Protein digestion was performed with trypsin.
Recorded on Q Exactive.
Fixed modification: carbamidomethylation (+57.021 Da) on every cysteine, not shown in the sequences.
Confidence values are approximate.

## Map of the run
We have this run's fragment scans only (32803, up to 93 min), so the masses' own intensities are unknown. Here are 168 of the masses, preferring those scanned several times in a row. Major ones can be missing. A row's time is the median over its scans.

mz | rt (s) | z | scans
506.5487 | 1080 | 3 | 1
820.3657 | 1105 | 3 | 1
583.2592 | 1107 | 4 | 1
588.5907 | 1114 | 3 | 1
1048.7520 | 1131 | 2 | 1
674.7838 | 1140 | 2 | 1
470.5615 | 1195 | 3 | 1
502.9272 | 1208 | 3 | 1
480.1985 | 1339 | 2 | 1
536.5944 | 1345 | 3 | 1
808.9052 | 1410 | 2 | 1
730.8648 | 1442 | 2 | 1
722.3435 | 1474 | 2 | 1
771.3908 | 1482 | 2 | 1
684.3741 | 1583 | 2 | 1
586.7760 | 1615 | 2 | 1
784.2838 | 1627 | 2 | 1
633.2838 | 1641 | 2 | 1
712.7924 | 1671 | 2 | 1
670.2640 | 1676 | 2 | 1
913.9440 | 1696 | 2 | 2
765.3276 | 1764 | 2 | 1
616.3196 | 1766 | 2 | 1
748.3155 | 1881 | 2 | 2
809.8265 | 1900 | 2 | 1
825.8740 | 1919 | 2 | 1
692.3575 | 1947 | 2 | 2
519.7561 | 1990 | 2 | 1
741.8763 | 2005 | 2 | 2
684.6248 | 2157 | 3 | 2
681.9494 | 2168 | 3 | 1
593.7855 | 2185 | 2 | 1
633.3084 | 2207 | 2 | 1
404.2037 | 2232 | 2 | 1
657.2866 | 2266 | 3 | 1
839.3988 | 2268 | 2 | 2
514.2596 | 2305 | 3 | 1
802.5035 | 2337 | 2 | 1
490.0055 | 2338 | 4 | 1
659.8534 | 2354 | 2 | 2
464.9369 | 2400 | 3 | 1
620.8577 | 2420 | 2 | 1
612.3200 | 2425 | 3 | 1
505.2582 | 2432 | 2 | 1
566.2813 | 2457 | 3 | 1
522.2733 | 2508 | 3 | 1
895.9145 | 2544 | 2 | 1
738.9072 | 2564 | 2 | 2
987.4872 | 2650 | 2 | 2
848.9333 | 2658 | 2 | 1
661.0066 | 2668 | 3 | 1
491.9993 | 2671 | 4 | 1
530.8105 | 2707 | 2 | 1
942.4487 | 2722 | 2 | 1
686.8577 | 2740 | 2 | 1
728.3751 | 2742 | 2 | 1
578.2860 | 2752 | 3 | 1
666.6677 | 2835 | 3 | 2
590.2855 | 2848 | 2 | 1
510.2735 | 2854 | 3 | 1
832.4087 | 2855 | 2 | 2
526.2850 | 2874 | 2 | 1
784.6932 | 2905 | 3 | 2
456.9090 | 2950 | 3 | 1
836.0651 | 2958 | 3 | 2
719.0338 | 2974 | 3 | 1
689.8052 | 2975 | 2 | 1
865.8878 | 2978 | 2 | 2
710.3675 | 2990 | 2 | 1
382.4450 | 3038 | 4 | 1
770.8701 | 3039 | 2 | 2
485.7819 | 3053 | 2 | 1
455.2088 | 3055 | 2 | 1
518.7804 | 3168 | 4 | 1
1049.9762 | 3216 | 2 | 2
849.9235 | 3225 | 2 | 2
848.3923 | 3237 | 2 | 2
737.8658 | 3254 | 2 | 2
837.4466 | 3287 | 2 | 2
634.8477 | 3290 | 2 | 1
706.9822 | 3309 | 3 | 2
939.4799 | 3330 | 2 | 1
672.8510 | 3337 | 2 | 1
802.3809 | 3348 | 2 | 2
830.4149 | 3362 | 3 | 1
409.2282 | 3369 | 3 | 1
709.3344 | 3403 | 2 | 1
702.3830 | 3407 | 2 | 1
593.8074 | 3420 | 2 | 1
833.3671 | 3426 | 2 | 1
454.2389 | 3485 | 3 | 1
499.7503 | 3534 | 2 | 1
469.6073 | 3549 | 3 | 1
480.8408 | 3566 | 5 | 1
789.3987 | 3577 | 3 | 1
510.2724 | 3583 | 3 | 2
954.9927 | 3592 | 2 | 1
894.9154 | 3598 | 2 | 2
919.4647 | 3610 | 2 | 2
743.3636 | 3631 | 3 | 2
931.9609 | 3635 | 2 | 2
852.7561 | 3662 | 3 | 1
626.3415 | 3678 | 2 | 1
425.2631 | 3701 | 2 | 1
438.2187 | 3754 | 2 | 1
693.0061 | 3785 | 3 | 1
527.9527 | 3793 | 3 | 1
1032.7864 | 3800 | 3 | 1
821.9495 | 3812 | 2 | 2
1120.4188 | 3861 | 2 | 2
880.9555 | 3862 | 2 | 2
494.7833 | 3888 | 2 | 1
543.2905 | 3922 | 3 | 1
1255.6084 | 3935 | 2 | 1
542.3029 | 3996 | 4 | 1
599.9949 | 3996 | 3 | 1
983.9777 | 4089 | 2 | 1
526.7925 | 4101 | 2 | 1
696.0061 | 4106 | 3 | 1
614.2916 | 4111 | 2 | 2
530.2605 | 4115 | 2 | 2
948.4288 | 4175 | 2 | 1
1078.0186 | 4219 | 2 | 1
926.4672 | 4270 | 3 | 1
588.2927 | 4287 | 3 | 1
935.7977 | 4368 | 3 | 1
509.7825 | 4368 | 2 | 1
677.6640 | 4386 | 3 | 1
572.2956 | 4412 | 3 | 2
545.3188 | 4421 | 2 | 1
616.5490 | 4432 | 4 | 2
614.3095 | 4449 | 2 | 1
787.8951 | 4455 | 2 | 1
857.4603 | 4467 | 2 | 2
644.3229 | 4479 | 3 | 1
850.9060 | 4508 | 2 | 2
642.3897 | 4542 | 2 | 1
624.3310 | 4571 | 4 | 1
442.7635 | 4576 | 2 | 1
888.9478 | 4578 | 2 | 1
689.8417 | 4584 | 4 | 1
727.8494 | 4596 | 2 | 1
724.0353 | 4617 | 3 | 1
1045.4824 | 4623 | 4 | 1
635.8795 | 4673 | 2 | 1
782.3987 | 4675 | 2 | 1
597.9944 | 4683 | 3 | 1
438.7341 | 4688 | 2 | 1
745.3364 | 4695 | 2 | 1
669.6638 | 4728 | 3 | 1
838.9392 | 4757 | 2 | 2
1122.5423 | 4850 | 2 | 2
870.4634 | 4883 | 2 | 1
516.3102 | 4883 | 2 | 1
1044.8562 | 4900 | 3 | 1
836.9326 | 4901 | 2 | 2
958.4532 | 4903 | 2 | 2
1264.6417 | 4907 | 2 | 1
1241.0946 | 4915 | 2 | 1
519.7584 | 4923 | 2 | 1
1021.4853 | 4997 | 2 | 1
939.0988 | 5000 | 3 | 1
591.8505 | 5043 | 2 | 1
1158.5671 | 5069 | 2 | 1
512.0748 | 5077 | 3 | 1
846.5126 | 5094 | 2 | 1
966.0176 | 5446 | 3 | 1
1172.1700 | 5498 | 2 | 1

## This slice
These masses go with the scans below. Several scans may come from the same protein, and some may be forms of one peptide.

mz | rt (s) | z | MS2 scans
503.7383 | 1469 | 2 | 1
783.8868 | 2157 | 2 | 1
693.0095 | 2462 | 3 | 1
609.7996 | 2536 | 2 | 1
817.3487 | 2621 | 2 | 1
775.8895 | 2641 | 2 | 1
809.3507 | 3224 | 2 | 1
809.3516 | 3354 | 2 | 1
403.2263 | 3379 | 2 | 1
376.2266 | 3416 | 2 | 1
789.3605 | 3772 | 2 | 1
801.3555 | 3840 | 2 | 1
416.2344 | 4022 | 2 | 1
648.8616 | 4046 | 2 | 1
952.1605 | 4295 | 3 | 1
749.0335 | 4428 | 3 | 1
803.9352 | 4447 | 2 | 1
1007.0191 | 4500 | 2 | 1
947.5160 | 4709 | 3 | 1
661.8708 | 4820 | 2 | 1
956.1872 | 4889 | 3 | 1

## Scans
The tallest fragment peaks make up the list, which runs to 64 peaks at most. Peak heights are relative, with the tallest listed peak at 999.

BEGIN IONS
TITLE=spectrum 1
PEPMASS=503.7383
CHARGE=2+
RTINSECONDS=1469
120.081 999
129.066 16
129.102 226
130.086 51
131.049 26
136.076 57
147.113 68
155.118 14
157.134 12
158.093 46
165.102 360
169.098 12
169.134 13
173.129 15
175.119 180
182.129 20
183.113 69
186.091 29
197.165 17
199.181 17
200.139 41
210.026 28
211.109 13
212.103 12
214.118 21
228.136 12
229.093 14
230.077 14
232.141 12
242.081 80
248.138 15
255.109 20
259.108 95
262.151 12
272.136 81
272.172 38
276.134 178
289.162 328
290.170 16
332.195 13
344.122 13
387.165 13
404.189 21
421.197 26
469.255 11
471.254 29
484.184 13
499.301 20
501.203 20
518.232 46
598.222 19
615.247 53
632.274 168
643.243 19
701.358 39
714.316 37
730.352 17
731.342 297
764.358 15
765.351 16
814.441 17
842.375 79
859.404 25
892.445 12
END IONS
First choice: FQVNNN(+0.98)NR - very strong, 98%
Ion assignments: immonium F at 120.081 | y1-17 at 158.093 | y1 at 175.119 | int(QV-28) at 200.139 | int(VN) at 214.118 | int(QV) at 228.136 | int(NN) at 229.093 | int(NN(+0.98)) at 230.077 | a2 at 248.138 | b2-17 at 259.108 | y2-17 at 272.136 | b2 at 276.134 | y2 at 289.162 | int(NNN(+0.98)) at 344.122 | y3-17 at 387.165 | y3 at 404.189 | y4-17 at 501.203 | y4 at 518.232 | y5-17 at 615.247 | y5 at 632.274 | y6-17 at 714.316 | y6 at 731.342 | y7-17 at 842.375 | y7 at 859.404

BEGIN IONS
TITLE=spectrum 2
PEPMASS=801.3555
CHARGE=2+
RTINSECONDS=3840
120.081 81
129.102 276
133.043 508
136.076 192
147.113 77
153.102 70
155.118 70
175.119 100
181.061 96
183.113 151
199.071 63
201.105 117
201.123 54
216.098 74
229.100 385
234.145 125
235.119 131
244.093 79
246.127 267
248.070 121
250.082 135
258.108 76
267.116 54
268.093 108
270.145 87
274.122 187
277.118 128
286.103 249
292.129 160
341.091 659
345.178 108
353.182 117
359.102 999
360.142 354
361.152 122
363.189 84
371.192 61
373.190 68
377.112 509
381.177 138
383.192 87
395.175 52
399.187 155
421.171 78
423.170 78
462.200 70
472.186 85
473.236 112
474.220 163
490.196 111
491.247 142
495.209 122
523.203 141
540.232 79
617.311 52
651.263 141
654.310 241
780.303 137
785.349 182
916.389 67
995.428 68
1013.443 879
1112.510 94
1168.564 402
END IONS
First choice: ESCLVPMMYQESK - very strong, 99%
Ion assignments: y1-18 at 129.102 | immonium C(cam) at 133.043 | immonium Y at 136.076 | y1 at 147.113 | b2-18 at 199.071 | y2 at 234.145 | y3-18 at 345.178 | b3-18 at 359.102 | int(PMM) at 360.142 | int(SCL) at 361.152 | y3 at 363.189 | int(CLV) at 373.190 | b3 at 377.112 | int(YQE) at 421.171 | int(MYQ) at 423.170 | a4 at 462.200 | b4-18 at 472.186 | y4-18 at 473.236 | y4-17 at 474.220 | b4 at 490.196 | y4 at 491.247 | int(PMMY) at 523.203 | int(PMMYQ) at 651.263 | y5 at 654.310 | int(PMMYQE) at 780.303 | y6 at 785.349 | y7 at 916.389 | y8-18 at 995.428 | y8 at 1013.443 | y9 at 1112.510

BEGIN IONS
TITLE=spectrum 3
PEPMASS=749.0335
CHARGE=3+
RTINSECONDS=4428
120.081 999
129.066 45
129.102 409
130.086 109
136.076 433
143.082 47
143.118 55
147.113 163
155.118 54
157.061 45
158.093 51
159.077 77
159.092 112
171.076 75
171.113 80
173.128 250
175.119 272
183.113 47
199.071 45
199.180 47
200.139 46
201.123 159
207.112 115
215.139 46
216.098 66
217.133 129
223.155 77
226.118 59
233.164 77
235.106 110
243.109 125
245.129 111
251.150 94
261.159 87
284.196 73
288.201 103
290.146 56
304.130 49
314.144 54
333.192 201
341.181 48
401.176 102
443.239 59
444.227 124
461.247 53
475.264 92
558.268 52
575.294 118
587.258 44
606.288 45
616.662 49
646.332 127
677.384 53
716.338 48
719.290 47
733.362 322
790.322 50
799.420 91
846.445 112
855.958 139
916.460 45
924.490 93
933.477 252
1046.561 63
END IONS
First choice: ESNNKYAASSFLSLSANQWK - strong, 90%
Ion assignments: immonium F at 120.081 | y1-18 at 129.102 | y1-17 at 130.086 | immonium Y at 136.076 | int(AA) at 143.082 | y1 at 147.113 | int(AS) at 159.077 | immonium W at 159.092 | int(LS-28) at 173.128 | int(LS-18) at 183.113 | b2-18 at 199.071 | int(LS) at 201.123 | int(YA-28) at 207.112 | int(FL-28) at 233.164 | int(YA) at 235.106 | int(NQ) at 243.109 | int(FL) at 261.159 | int(ANQ) at 314.144 | y2 at 333.192 | int(SANQ) at 401.176 | y3-18 at 443.239 | y3-17 at 444.227 | y3 at 461.247 | y4-17 at 558.268 | y4 at 575.294 | y5 at 646.332 | y6-17 at 716.338 | y6 at 733.362 | y7 at 846.445 | y8-17 at 916.460 | y8 at 933.477 | y9 at 1046.561

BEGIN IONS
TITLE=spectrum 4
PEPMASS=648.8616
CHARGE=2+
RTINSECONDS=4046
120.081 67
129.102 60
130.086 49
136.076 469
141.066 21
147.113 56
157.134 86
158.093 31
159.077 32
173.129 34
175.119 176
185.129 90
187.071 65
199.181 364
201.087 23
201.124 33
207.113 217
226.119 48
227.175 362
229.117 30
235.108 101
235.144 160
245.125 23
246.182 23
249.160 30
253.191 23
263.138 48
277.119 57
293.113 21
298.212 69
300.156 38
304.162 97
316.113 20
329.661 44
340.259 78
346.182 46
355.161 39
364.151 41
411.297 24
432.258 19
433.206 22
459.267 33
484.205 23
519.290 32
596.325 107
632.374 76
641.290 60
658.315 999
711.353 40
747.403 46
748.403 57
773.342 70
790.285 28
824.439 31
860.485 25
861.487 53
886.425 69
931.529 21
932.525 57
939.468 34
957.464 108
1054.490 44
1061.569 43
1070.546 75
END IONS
First choice: LLLAIDPQEER - very strong, 99%
Ion assignments: int(LA-28) at 157.134 | y1-17 at 158.093 | y1 at 175.119 | int(LA) at 185.129 | a2 at 199.181 | int(ID-28) at 201.124 | int(PQ) at 226.119 | b2 at 227.175 | int(ID) at 229.117 | int(LLA) at 298.212 | int(AID) at 300.156 | y2 at 304.162 | y5^2 at 329.661 | b3 at 340.259 | int(PQE) at 355.161 | b4 at 411.297 | y3 at 433.206 | int(PQEE) at 484.205 | y5-17 at 641.290 | y5 at 658.315 | y6 at 773.342 | y7 at 886.425 | y8 at 957.464 | y9 at 1070.546

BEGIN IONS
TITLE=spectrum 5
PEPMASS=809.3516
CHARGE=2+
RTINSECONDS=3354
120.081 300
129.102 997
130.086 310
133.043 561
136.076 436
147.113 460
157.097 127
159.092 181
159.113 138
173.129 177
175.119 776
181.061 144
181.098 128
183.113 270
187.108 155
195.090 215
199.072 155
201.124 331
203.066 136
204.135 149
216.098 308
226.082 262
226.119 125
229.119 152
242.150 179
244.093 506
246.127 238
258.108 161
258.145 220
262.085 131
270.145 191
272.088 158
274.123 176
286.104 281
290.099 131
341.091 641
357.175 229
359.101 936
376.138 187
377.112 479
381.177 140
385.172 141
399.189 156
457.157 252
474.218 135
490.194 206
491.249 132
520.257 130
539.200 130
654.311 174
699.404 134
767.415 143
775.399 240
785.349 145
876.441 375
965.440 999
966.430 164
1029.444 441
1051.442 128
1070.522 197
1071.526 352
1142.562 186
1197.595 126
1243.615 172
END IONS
Against scan 2, the neutral mass is about 15.99 Da heavier. Recurring here: scan 2's b3, b4, y1, y4, y5 and y6. Shifted by that mass: scan 2's y8 to 1029.444.
First choice: ESCLVPM(+15.99)MYQESK - strong, 90%; or ESCLVPMM(+15.99)YQESK - very weak, 5%
Same sequence; the site is what is uncertain.
Ion assignments (first sequence): y1-18 at 129.102 | y1-17 at 130.086 | immonium C(cam) at 133.043 | immonium Y at 136.076 | y1 at 147.113 | b2-18 at 199.072 | b3-18 at 359.101 | int(PM(+15.99)M) at 376.138 | b3 at 377.112 | y4-17 at 474.218 | b4 at 490.194 | y4 at 491.249 | int(PM(+15.99)MY) at 539.200 | y5 at 654.311 | y6 at 785.349 | y8-64 at 965.440 | y8 at 1029.444

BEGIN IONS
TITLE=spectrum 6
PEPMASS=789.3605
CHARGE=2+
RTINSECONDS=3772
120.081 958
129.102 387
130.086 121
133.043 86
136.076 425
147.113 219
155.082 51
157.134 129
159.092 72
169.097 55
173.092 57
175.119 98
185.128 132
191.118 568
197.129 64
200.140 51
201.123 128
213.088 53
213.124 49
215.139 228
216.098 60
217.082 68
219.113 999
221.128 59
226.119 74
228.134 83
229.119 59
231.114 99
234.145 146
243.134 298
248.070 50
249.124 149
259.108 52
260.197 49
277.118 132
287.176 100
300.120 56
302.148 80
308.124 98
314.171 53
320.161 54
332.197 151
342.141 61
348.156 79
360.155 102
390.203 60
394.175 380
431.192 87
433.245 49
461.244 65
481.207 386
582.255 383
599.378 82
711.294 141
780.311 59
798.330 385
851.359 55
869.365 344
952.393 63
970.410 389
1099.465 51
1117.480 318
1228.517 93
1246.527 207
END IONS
First choice: FAIEFTASETSCSK - very strong, 99%
Ion assignments: immonium F at 120.081 | y1-18 at 129.102 | y1-17 at 130.086 | immonium C(cam) at 133.043 | y1 at 147.113 | int(TA-18) at 155.082 | int(AI-28) at 157.134 | int(TA) at 173.092 | int(AI) at 185.128 | a2 at 191.118 | int(IE-28) at 215.139 | int(SE) at 217.082 | b2 at 219.113 | int(FT-28) at 221.128 | int(FT-18) at 231.114 | y2 at 234.145 | int(IE) at 243.134 | int(SC) at 248.070 | int(FT) at 249.124 | int(EF-18) at 259.108 | int(EF) at 277.118 | int(FTA-18) at 302.148 | int(AIE) at 314.171 | int(FTA) at 320.161 | b3 at 332.197 | int(IEF) at 390.203 | y3 at 394.175 | a4 at 433.245 | b4 at 461.244 | y4 at 481.207 | y5 at 582.255 | y6 at 711.294 | y7 at 798.330 | y8-18 at 851.359 | y8 at 869.365 | y9 at 970.410 | y10-18 at 1099.465 | y10 at 1117.480 | y11-18 at 1228.517 | y11 at 1246.527

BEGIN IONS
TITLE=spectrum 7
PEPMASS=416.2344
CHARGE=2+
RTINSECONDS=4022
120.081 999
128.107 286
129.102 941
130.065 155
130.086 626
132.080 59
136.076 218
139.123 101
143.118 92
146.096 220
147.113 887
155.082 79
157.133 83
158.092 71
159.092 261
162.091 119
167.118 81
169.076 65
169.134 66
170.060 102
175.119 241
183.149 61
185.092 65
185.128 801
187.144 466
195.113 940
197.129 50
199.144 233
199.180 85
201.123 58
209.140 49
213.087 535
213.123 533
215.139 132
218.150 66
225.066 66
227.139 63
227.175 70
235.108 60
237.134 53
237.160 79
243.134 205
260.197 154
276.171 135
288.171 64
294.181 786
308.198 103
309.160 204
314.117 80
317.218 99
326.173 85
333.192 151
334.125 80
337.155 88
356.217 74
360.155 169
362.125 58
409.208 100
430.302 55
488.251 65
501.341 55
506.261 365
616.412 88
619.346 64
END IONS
First choice: (+26.02)-VSLPDFK - strong, 85%
Ion assignments: immonium F at 120.081 | y1-18 at 129.102 | y1-17 at 130.086 | y1 at 147.113 | int(PD-28) at 185.092 | a2 at 185.128 | b2-18 at 195.113 | int(SL) at 201.123 | int(PD) at 213.087 | b2 at 213.123 | y2-18 at 276.171 | y2 at 294.181 | b3-18 at 308.198 | int(LPD) at 326.173 | int(PDF) at 360.155 | y3 at 409.208 | y4-18 at 488.251 | y4 at 506.261 | y5 at 619.346

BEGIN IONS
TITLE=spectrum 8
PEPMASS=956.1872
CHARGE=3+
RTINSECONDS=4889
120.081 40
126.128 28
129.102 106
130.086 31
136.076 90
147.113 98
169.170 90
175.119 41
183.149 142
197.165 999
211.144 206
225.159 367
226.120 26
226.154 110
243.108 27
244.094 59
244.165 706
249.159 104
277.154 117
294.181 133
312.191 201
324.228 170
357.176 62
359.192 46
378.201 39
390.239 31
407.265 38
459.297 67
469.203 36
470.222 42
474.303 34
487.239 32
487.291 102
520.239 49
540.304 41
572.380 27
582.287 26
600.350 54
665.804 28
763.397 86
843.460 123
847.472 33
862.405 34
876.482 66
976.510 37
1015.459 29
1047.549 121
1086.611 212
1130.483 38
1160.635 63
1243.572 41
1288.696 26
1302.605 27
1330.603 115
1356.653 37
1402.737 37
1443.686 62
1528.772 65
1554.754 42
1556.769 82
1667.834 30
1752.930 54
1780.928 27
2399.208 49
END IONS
First choice: (+26.02)-VVSLDENFRPQNELIPLLYIQDPK - weak, 40%
Ion assignments: immonium F at 120.081 | y1-18 at 129.102 | y1-17 at 130.086 | immonium Y at 136.076 | y1 at 147.113 | int(IP-28) at 183.149 | a2 at 197.165 | int(IP) at 211.144 | b2 at 225.159 | int(PQ) at 226.120 | y2-18 at 226.154 | int(QN) at 243.108 | int(EN) at 244.094 | y2 at 244.165 | int(LY-28) at 249.159 | int(LY) at 277.154 | b3-18 at 294.181 | b3 at 312.191 | int(LIP) at 324.228 | int(NEL) at 357.176 | y3 at 359.192 | int(LLY) at 390.239 | b4-18 at 407.265 | int(PQNE) at 469.203 | y4-17 at 470.222 | int(PLLY) at 487.291 | int(YIQD) at 520.239 | b5 at 540.304 | int(PQNEL) at 582.287 | y10^2 at 600.350 | y6 at 763.397 | y7 at 876.482 | y9 at 1086.611 | b13 at 1554.754 | b14 at 1667.834 | a15 at 1752.930 | b15 at 1780.928

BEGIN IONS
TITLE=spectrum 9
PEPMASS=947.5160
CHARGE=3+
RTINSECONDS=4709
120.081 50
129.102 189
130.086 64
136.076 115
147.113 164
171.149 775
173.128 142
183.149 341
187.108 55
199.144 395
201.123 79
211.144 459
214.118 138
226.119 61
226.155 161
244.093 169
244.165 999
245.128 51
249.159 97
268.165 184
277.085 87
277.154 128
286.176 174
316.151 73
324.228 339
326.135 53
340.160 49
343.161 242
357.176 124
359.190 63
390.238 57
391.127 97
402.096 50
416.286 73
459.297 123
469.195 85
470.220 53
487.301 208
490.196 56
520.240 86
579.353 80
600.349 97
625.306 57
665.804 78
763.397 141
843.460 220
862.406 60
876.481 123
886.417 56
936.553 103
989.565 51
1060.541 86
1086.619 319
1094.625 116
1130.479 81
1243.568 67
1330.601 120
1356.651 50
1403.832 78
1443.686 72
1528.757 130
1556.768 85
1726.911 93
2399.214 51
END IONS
First choice: VVSLDENFRPQNELIPLLYIQDPK - very strong, 99%
Ion assignments: immonium F at 120.081 | y1-18 at 129.102 | y1-17 at 130.086 | immonium Y at 136.076 | y1 at 147.113 | a2 at 171.149 | int(SL-28) at 173.128 | int(IP-28) at 183.149 | int(VS) at 187.108 | b2 at 199.144 | int(SL) at 201.123 | int(IP) at 211.144 | int(PQ) at 226.119 | y2-18 at 226.155 | int(EN) at 244.093 | y2 at 244.165 | int(LY-28) at 249.159 | b3-18 at 268.165 | int(LY) at 277.154 | b3 at 286.176 | int(SLD) at 316.151 | int(LIP) at 324.228 | int(PQN) at 340.160 | int(NEL) at 357.176 | y3 at 359.190 | int(LLY) at 390.238 | y4-17 at 470.220 | int(YIQD) at 520.240 | y10^2 at 600.349 | y6 at 763.397 | y7 at 876.481 | y8 at 989.565 | b9 at 1060.541 | y9 at 1086.619

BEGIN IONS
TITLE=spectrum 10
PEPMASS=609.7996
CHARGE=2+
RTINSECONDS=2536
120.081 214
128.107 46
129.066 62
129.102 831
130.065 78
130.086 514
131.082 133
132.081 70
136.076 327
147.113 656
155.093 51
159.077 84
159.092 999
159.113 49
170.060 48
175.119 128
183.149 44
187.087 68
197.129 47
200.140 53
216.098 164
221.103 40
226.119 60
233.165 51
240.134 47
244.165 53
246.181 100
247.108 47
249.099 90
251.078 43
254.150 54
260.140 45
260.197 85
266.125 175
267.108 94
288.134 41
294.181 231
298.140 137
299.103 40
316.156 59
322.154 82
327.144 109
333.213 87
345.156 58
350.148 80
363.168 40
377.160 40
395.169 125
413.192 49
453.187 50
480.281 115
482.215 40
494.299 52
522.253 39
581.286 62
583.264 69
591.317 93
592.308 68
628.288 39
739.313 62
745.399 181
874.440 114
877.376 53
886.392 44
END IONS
First choice: GTWEHQFSVK - very strong, 99%
Ion assignments: immonium F at 120.081 | y1-18 at 129.102 | y1-17 at 130.086 | a2 at 131.082 | y1 at 147.113 | b2 at 159.077 | immonium W at 159.092 | y2 at 246.181 | int(EH-18) at 249.099 | int(TW-28) at 260.140 | int(HQ) at 266.125 | int(EH) at 267.108 | int(TW) at 288.134 | b3-18 at 327.144 | y3 at 333.213 | b3 at 345.156 | int(QFS) at 363.168 | int(EHQ-18) at 377.160 | int(EHQ) at 395.169 | int(HQF) at 413.192 | int(WEH) at 453.187 | y4 at 480.281 | y8-17^2 at 522.253 | y9^2 at 581.286 | y5-17 at 591.317 | b6 at 739.313 | y6 at 745.399 | y7 at 874.440 | b7 at 886.392

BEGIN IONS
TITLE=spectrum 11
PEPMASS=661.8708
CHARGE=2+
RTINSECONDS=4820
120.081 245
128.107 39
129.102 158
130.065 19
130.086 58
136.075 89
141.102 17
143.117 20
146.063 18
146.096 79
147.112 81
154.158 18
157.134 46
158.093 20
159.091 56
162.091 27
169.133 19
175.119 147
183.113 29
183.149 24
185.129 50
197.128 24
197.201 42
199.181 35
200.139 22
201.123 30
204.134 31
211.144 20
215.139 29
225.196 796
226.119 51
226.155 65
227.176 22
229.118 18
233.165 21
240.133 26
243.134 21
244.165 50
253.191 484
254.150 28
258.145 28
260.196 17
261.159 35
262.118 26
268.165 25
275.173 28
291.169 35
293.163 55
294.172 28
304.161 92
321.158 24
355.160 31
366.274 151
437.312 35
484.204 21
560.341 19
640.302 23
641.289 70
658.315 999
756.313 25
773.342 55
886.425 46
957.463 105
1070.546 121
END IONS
Against scan 4, the neutral mass is about 26.02 Da heavier. Shared peaks include that scan's y1, y2, y5, y6, y7, y8 and y9. Shifted by that mass: scan 4's b2 to 253.191, b3 to 366.274, b4 to 437.312.
First choice: (+26.02)-LLLAIDPQEER - strong, 85%
Ion assignments: int(LA-28) at 157.134 | y1-17 at 158.093 | y1 at 175.119 | int(LA) at 185.129 | int(LL-28) at 199.181 | int(ID-28) at 201.123 | a2 at 225.196 | int(PQ) at 226.119 | int(LL) at 227.176 | int(ID) at 229.118 | b2 at 253.191 | y2 at 304.161 | int(PQE) at 355.160 | b3 at 366.274 | b4 at 437.312 | int(PQEE) at 484.204 | y5-18 at 640.302 | y5-17 at 641.289 | y5 at 658.315 | y6-17 at 756.313 | y6 at 773.342 | y7 at 886.425 | y8 at 957.463 | y9 at 1070.546

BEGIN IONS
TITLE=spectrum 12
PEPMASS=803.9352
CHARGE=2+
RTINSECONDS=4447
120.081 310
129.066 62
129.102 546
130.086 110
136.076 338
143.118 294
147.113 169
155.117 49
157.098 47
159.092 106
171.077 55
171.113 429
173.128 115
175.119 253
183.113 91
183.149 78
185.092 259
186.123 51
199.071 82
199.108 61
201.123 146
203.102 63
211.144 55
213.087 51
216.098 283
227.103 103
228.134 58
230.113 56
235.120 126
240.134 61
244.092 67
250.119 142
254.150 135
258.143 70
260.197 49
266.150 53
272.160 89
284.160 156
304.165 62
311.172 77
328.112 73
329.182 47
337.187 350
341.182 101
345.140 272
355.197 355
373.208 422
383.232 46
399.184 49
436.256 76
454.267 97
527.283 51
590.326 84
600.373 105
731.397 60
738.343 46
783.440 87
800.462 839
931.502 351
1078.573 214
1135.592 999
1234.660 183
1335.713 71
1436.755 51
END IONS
First choice: AVTTVGFMPLSTQVR - very strong, 99%
Ion assignments: immonium F at 120.081 | int(VG-28) at 129.102 | a2 at 143.118 | int(VG) at 157.098 | b2 at 171.113 | int(VT-28) at 173.128 | y1 at 175.119 | int(VT-18) at 183.113 | int(PL-28) at 183.149 | int(TT-18) at 185.092 | int(VT) at 201.123 | int(TT) at 203.102 | int(PL) at 211.144 | int(QV) at 228.134 | int(TQ) at 230.113 | int(TVG-18) at 240.134 | b3-18 at 254.150 | int(TVG) at 258.143 | b3 at 272.160 | int(VGF) at 304.165 | int(TQV-18) at 311.172 | int(TQV) at 329.182 | b4-18 at 355.197 | b4 at 373.208 | b5-18 at 454.267 | int(PLSTQ) at 527.283 | y5 at 590.326 | y7-17 at 783.440 | y7 at 800.462 | y8 at 931.502 | y9 at 1078.573 | y10 at 1135.592 | y11 at 1234.660 | y12 at 1335.713 | y13 at 1436.755

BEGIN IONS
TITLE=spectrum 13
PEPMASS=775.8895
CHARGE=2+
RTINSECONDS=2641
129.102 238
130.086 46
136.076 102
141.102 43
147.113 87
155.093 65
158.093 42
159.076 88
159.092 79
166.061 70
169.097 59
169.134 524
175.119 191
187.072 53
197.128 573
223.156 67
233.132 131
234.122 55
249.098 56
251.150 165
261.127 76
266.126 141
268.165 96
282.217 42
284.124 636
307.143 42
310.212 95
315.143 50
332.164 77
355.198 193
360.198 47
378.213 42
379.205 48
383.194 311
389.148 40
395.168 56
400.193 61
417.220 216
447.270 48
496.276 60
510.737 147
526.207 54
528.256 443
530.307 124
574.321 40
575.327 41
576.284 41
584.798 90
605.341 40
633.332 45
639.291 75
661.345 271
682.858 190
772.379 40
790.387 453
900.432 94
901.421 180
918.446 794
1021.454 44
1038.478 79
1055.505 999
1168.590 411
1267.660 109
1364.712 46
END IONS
First choice: DAPVIHQEMIGGQR - very strong, 99%
Ion assignments: int(AP-28) at 141.102 | y1-17 at 158.093 | a2 at 159.076 | int(AP) at 169.097 | int(PV-28) at 169.134 | y1 at 175.119 | b2 at 187.072 | int(PV) at 197.128 | int(IH-28) at 223.156 | int(IH) at 251.150 | int(HQ) at 266.126 | int(APV) at 268.165 | b3 at 284.124 | int(PVI) at 310.212 | a4 at 355.198 | y3 at 360.198 | b4 at 383.194 | int(QEM) at 389.148 | int(HQE) at 395.168 | y4-17 at 400.193 | y4 at 417.220 | int(PVIH) at 447.270 | b5 at 496.276 | int(HQEM) at 526.207 | y9^2 at 528.256 | y5 at 530.307 | int(PVIHQ) at 575.327 | y10-17^2 at 576.284 | y10^2 at 584.798 | a6 at 605.341 | b6 at 633.332 | y6 at 661.345 | y12^2 at 682.858 | y7-18 at 772.379 | y7 at 790.387 | y8-18 at 900.432 | y8-17 at 901.421 | y8 at 918.446 | y9-17 at 1038.478 | y9 at 1055.505 | y10 at 1168.590 | y11 at 1267.660 | y12 at 1364.712

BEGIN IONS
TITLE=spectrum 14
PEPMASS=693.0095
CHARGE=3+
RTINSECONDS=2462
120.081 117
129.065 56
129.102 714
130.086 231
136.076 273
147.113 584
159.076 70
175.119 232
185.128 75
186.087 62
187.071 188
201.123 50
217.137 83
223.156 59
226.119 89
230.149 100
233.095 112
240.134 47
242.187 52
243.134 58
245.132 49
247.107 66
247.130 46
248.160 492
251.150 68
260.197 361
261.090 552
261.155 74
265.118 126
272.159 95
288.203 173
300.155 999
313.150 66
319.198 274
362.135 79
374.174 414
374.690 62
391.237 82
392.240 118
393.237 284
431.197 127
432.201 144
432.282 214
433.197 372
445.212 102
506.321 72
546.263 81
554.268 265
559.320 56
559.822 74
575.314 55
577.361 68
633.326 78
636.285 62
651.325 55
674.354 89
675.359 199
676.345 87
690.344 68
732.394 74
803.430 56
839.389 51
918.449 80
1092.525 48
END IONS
First choice: QRPGDPPFQVTYN(+0.98)GKENK at M+1 - weak, 60%
Ion assignments: immonium F at 120.081 | y1-18 at 129.102 | y1-17 at 130.086 | immonium Y at 136.076 | y1 at 147.113 | y2 at 261.155 | b7^2 at 374.690 | b5 at 554.268 | y5 at 575.314 | b6 at 651.325 | y6 at 690.344 | y15-17^2 at 839.389

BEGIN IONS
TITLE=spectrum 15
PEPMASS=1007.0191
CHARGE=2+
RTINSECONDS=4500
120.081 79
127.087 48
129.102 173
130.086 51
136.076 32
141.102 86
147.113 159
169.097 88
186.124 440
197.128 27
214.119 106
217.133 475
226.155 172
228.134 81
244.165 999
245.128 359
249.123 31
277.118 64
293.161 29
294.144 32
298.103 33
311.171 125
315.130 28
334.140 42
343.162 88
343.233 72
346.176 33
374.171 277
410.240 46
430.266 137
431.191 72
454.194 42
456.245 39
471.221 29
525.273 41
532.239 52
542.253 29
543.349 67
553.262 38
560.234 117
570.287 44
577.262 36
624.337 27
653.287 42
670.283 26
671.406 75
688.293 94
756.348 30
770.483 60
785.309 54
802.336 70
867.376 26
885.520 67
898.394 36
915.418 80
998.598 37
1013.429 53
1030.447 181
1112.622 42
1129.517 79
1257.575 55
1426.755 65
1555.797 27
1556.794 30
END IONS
First choice: NVPFEGEQNLDVQISVPK - very strong, 99%
Ion assignments: immonium F at 120.081 | y1-18 at 129.102 | y1-17 at 130.086 | y1 at 147.113 | a2 at 186.124 | int(VP) at 197.128 | b2 at 214.119 | int(PF-28) at 217.133 | y2-18 at 226.155 | int(NL) at 228.134 | y2 at 244.165 | int(PF) at 245.128 | int(FE-28) at 249.123 | int(FE) at 277.118 | b3-18 at 293.161 | b3-17 at 294.144 | b3 at 311.171 | int(GEQ) at 315.130 | int(FEG) at 334.140 | int(NLD) at 343.162 | y3 at 343.233 | int(PFE) at 374.171 | y4 at 430.266 | int(PFEG) at 431.191 | int(LDVQ) at 456.245 | int(QNLD) at 471.221 | y5 at 543.349 | int(PFEGE) at 560.234 | y6 at 671.406 | int(PFEGEQ) at 688.293 | y7 at 770.483 | y10 at 1112.622 | y13 at 1426.755 | y14 at 1555.797 | y14+i at 1556.794

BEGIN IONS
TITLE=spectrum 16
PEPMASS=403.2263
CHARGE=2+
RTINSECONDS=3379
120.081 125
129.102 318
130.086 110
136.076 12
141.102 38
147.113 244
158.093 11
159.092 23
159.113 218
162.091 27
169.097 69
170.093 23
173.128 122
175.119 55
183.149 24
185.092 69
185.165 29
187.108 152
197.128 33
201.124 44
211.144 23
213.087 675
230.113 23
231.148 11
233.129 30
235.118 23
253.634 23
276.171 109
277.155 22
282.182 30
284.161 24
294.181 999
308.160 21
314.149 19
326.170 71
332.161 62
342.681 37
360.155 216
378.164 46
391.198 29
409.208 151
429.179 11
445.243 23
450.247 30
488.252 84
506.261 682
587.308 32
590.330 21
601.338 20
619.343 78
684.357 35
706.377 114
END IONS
Against scan 7, this peptide measures about 26.02 Da lighter. Shared peaks include that scan's y1, y2, y3, y4 and y5. Shifted by that mass: that scan's b2 to 187.108.
First choice: VSLPDFK - very strong, 99%
Ion assignments: immonium F at 120.081 | y1-18 at 129.102 | y1-17 at 130.086 | y1 at 147.113 | a2 at 159.113 | b2-18 at 169.097 | int(SL-28) at 173.128 | int(LP-28) at 183.149 | int(PD-28) at 185.092 | b2 at 187.108 | int(SL) at 201.124 | int(LP) at 211.144 | int(PD) at 213.087 | y4^2 at 253.634 | y2-18 at 276.171 | y2-17 at 277.155 | b3-18 at 282.182 | y2 at 294.181 | int(LPD) at 326.170 | int(PDF) at 360.155 | y3-18 at 391.198 | y3 at 409.208 | y4-18 at 488.252 | y4 at 506.261 | y5-18 at 601.338 | y5 at 619.343 | y6 at 706.377

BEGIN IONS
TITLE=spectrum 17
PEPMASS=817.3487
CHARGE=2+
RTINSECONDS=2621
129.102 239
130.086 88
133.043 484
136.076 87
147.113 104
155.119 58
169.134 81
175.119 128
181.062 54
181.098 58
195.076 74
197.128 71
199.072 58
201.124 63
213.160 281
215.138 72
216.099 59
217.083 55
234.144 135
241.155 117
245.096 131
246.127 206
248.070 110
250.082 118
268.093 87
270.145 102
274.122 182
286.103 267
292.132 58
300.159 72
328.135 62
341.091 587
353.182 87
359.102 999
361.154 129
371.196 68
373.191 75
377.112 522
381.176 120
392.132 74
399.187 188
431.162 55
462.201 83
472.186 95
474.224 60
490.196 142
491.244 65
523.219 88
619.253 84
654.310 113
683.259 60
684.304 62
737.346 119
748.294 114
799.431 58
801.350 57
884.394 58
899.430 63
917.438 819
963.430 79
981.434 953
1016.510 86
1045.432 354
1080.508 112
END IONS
Against scan 5, the neutral mass is about 15.99 Da heavier. The peaks in common include scan 5's b3, b4, y1, y4 and y5. Moved by the same mass: that scan's y6 to 801.350, y8 to 1045.432.
First choice: ESCLVPM(+15.99)M(+15.99)YQESK - very strong, 99%
Ion assignments: y1-18 at 129.102 | y1-17 at 130.086 | immonium C(cam) at 133.043 | immonium Y at 136.076 | y1 at 147.113 | b2-18 at 199.072 | b2 at 217.083 | y2 at 234.144 | b3-18 at 359.102 | int(SCL) at 361.154 | int(CLV) at 373.191 | b3 at 377.112 | int(PM(+15.99)M(+15.99)) at 392.132 | a4 at 462.201 | b4-18 at 472.186 | y4-17 at 474.224 | b4 at 490.196 | y4 at 491.244 | y8^2 at 523.219 | y5 at 654.310 | y6-64 at 737.346 | y6 at 801.350 | y8-64 at 981.434 | y8 at 1045.432 | y9-64 at 1080.508

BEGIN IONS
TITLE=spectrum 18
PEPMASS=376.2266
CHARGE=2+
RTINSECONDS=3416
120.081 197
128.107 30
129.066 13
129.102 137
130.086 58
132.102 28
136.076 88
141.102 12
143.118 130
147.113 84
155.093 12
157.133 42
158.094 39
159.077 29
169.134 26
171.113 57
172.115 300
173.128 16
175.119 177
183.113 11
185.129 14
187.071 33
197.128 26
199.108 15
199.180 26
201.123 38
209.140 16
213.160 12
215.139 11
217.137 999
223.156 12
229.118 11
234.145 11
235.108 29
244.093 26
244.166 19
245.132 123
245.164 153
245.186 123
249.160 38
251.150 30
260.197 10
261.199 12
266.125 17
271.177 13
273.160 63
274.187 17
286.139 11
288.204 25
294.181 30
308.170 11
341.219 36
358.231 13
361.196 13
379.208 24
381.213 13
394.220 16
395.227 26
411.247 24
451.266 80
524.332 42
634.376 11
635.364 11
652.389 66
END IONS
First choice: none found

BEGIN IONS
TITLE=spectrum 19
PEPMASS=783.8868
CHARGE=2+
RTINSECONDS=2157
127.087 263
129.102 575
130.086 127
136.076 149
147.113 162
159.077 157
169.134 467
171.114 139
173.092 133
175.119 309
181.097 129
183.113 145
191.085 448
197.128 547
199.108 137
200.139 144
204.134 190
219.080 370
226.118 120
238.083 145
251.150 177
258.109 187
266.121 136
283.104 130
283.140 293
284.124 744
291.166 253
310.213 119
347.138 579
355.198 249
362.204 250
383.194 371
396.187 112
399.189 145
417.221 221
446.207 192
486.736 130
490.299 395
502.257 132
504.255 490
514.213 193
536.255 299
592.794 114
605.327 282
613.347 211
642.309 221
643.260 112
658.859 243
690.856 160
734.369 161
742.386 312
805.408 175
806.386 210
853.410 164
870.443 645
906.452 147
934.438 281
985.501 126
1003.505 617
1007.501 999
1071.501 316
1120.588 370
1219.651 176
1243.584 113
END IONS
Compared with scan 13, this peptide measures about 15.99 Da heavier. Shared peaks include that scan's b3, b4, y1 and y4. Moved by the same mass, divided by the ion's charge: that scan's y7 to 806.386, y8 to 934.438, y9 to 1071.501, y9^2 to 536.255, y10^2 to 592.794.
First choice: DAPVIHQEM(+15.99)IGGQR - very strong, 99%
Ion assignments: a2 at 159.077 | y1 at 175.119 | b3 at 284.124 | a4 at 355.198 | b4 at 383.194 | y4 at 417.221 | y9-64^2 at 504.255 | y9^2 at 536.255 | y10^2 at 592.794 | y12-64^2 at 658.859 | y12^2 at 690.856 | y7-64 at 742.386 | y7 at 806.386 | y8-64 at 870.443 | y8 at 934.438 | y9-64 at 1007.501 | y9 at 1071.501 | y10-64 at 1120.588 | y11-64 at 1219.651

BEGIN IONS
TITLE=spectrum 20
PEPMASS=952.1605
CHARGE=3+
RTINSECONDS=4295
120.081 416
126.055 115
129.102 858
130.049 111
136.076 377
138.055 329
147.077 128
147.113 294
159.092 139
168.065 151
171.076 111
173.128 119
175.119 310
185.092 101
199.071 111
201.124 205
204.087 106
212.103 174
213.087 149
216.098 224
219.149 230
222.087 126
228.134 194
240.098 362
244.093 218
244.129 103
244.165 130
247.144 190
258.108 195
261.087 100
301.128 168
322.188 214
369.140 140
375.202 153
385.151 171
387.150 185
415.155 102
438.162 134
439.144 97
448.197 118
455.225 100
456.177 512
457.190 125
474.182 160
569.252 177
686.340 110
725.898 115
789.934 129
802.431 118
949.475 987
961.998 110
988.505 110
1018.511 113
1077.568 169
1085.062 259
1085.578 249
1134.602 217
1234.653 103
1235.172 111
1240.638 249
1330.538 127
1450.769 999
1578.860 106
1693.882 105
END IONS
First choice: (+42.01)-NTESIVFVQTDKPIYKPSQSVEFR - strong, 90%
Ion assignments: immonium F at 120.081 | immonium Y at 136.076 | int(SI-28) at 173.128 | y1 at 175.119 | int(PS) at 185.092 | int(SI) at 201.124 | int(SQ) at 216.098 | int(VF-28) at 219.149 | int(VQ) at 228.134 | b2-18 at 240.098 | int(DK) at 244.129 | int(VF) at 247.144 | b2 at 258.108 | y2 at 322.188 | b3-18 at 369.140 | int(FVQ) at 375.202 | b3 at 387.150 | b4-18 at 456.177 | b4 at 474.182 | b5-18 at 569.252 | b6 at 686.340 | y12^2 at 725.898 | y13^2 at 789.934 | y8 at 949.475 | y16^2 at 961.998 | y9 at 1077.568 | y18^2 at 1085.062 | y19^2 at 1134.602 | y21^2 at 1234.653 | y10 at 1240.638 | y12 at 1450.769 | y13 at 1578.860 | y14 at 1693.882

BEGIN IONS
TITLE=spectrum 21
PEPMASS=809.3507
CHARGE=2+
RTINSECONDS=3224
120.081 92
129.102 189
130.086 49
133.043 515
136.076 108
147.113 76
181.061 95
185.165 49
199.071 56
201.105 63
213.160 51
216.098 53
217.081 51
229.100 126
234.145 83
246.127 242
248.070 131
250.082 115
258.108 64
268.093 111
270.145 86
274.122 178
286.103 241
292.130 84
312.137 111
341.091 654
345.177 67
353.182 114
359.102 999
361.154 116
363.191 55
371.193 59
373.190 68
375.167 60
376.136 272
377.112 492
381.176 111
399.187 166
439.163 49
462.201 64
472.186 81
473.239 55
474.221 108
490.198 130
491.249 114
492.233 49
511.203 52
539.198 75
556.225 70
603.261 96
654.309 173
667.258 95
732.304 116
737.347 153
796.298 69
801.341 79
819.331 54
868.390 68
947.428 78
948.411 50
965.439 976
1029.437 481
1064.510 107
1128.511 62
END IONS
The same precursor as scan 5, but 2 min earlier. A modification may sit on another residue here, which would move the fragments between the two sites. Shared peaks include that scan's b3, b4, y1, y4, y5 and y8.
First choice: ESCLVPMM(+15.99)YQESK - strong, 85%; or ESCLVPM(+15.99)MYQESK - very weak, 10%
Same sequence; the site is what is uncertain.
Ion assignments (first sequence): y1-18 at 129.102 | y1-17 at 130.086 | immonium C(cam) at 133.043 | immonium Y at 136.076 | y1 at 147.113 | b2-18 at 199.071 | b2 at 217.081 | y2 at 234.145 | y3-18 at 345.177 | b3-18 at 359.102 | int(SCL) at 361.154 | y3 at 363.191 | int(CLV) at 373.190 | int(PMM(+15.99)) at 376.136 | b3 at 377.112 | int(M(+15.99)YQ) at 439.163 | a4 at 462.201 | b4-18 at 472.186 | y4-18 at 473.239 | y4-17 at 474.221 | b4 at 490.198 | y4 at 491.249 | int(PMM(+15.99)Y) at 539.198 | y5 at 654.309 | int(PMM(+15.99)YQ) at 667.258 | y6-64 at 737.347 | int(PMM(+15.99)YQE) at 796.298 | y6 at 801.341 | y7-64 at 868.390 | y8-64 at 965.439 | y8 at 1029.437 | y9-64 at 1064.510 | y9 at 1128.511

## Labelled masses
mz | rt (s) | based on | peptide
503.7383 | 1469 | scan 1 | FQVNNN(+0.98)NR
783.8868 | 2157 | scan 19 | DAPVIHQEM(+15.99)IGGQR
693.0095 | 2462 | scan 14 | QRPGDPPFQVTYN(+0.98)GKENK at M+1 (uncertain)
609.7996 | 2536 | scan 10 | GTWEHQFSVK
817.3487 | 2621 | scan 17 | ESCLVPM(+15.99)M(+15.99)YQESK
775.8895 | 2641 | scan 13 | DAPVIHQEMIGGQR
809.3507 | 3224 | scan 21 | ESCLVPMM(+15.99)YQESK (site uncertain)
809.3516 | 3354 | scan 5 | ESCLVPM(+15.99)MYQESK (site uncertain)
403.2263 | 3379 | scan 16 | VSLPDFK
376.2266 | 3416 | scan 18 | unassigned
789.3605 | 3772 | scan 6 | FAIEFTASETSCSK
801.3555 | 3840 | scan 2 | ESCLVPMMYQESK
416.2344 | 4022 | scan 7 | (+26.02)-VSLPDFK
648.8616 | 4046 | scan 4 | LLLAIDPQEER
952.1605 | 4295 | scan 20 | (+42.01)-NTESIVFVQTDKPIYKPSQSVEFR
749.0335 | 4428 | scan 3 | ESNNKYAASSFLSLSANQWK
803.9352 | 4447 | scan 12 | AVTTVGFMPLSTQVR
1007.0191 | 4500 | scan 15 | NVPFEGEQNLDVQISVPK
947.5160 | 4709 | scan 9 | VVSLDENFRPQNELIPLLYIQDPK
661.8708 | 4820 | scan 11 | (+26.02)-LLLAIDPQEER
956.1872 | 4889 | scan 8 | (+26.02)-VVSLDENFRPQNELIPLLYIQDPK (only a guess)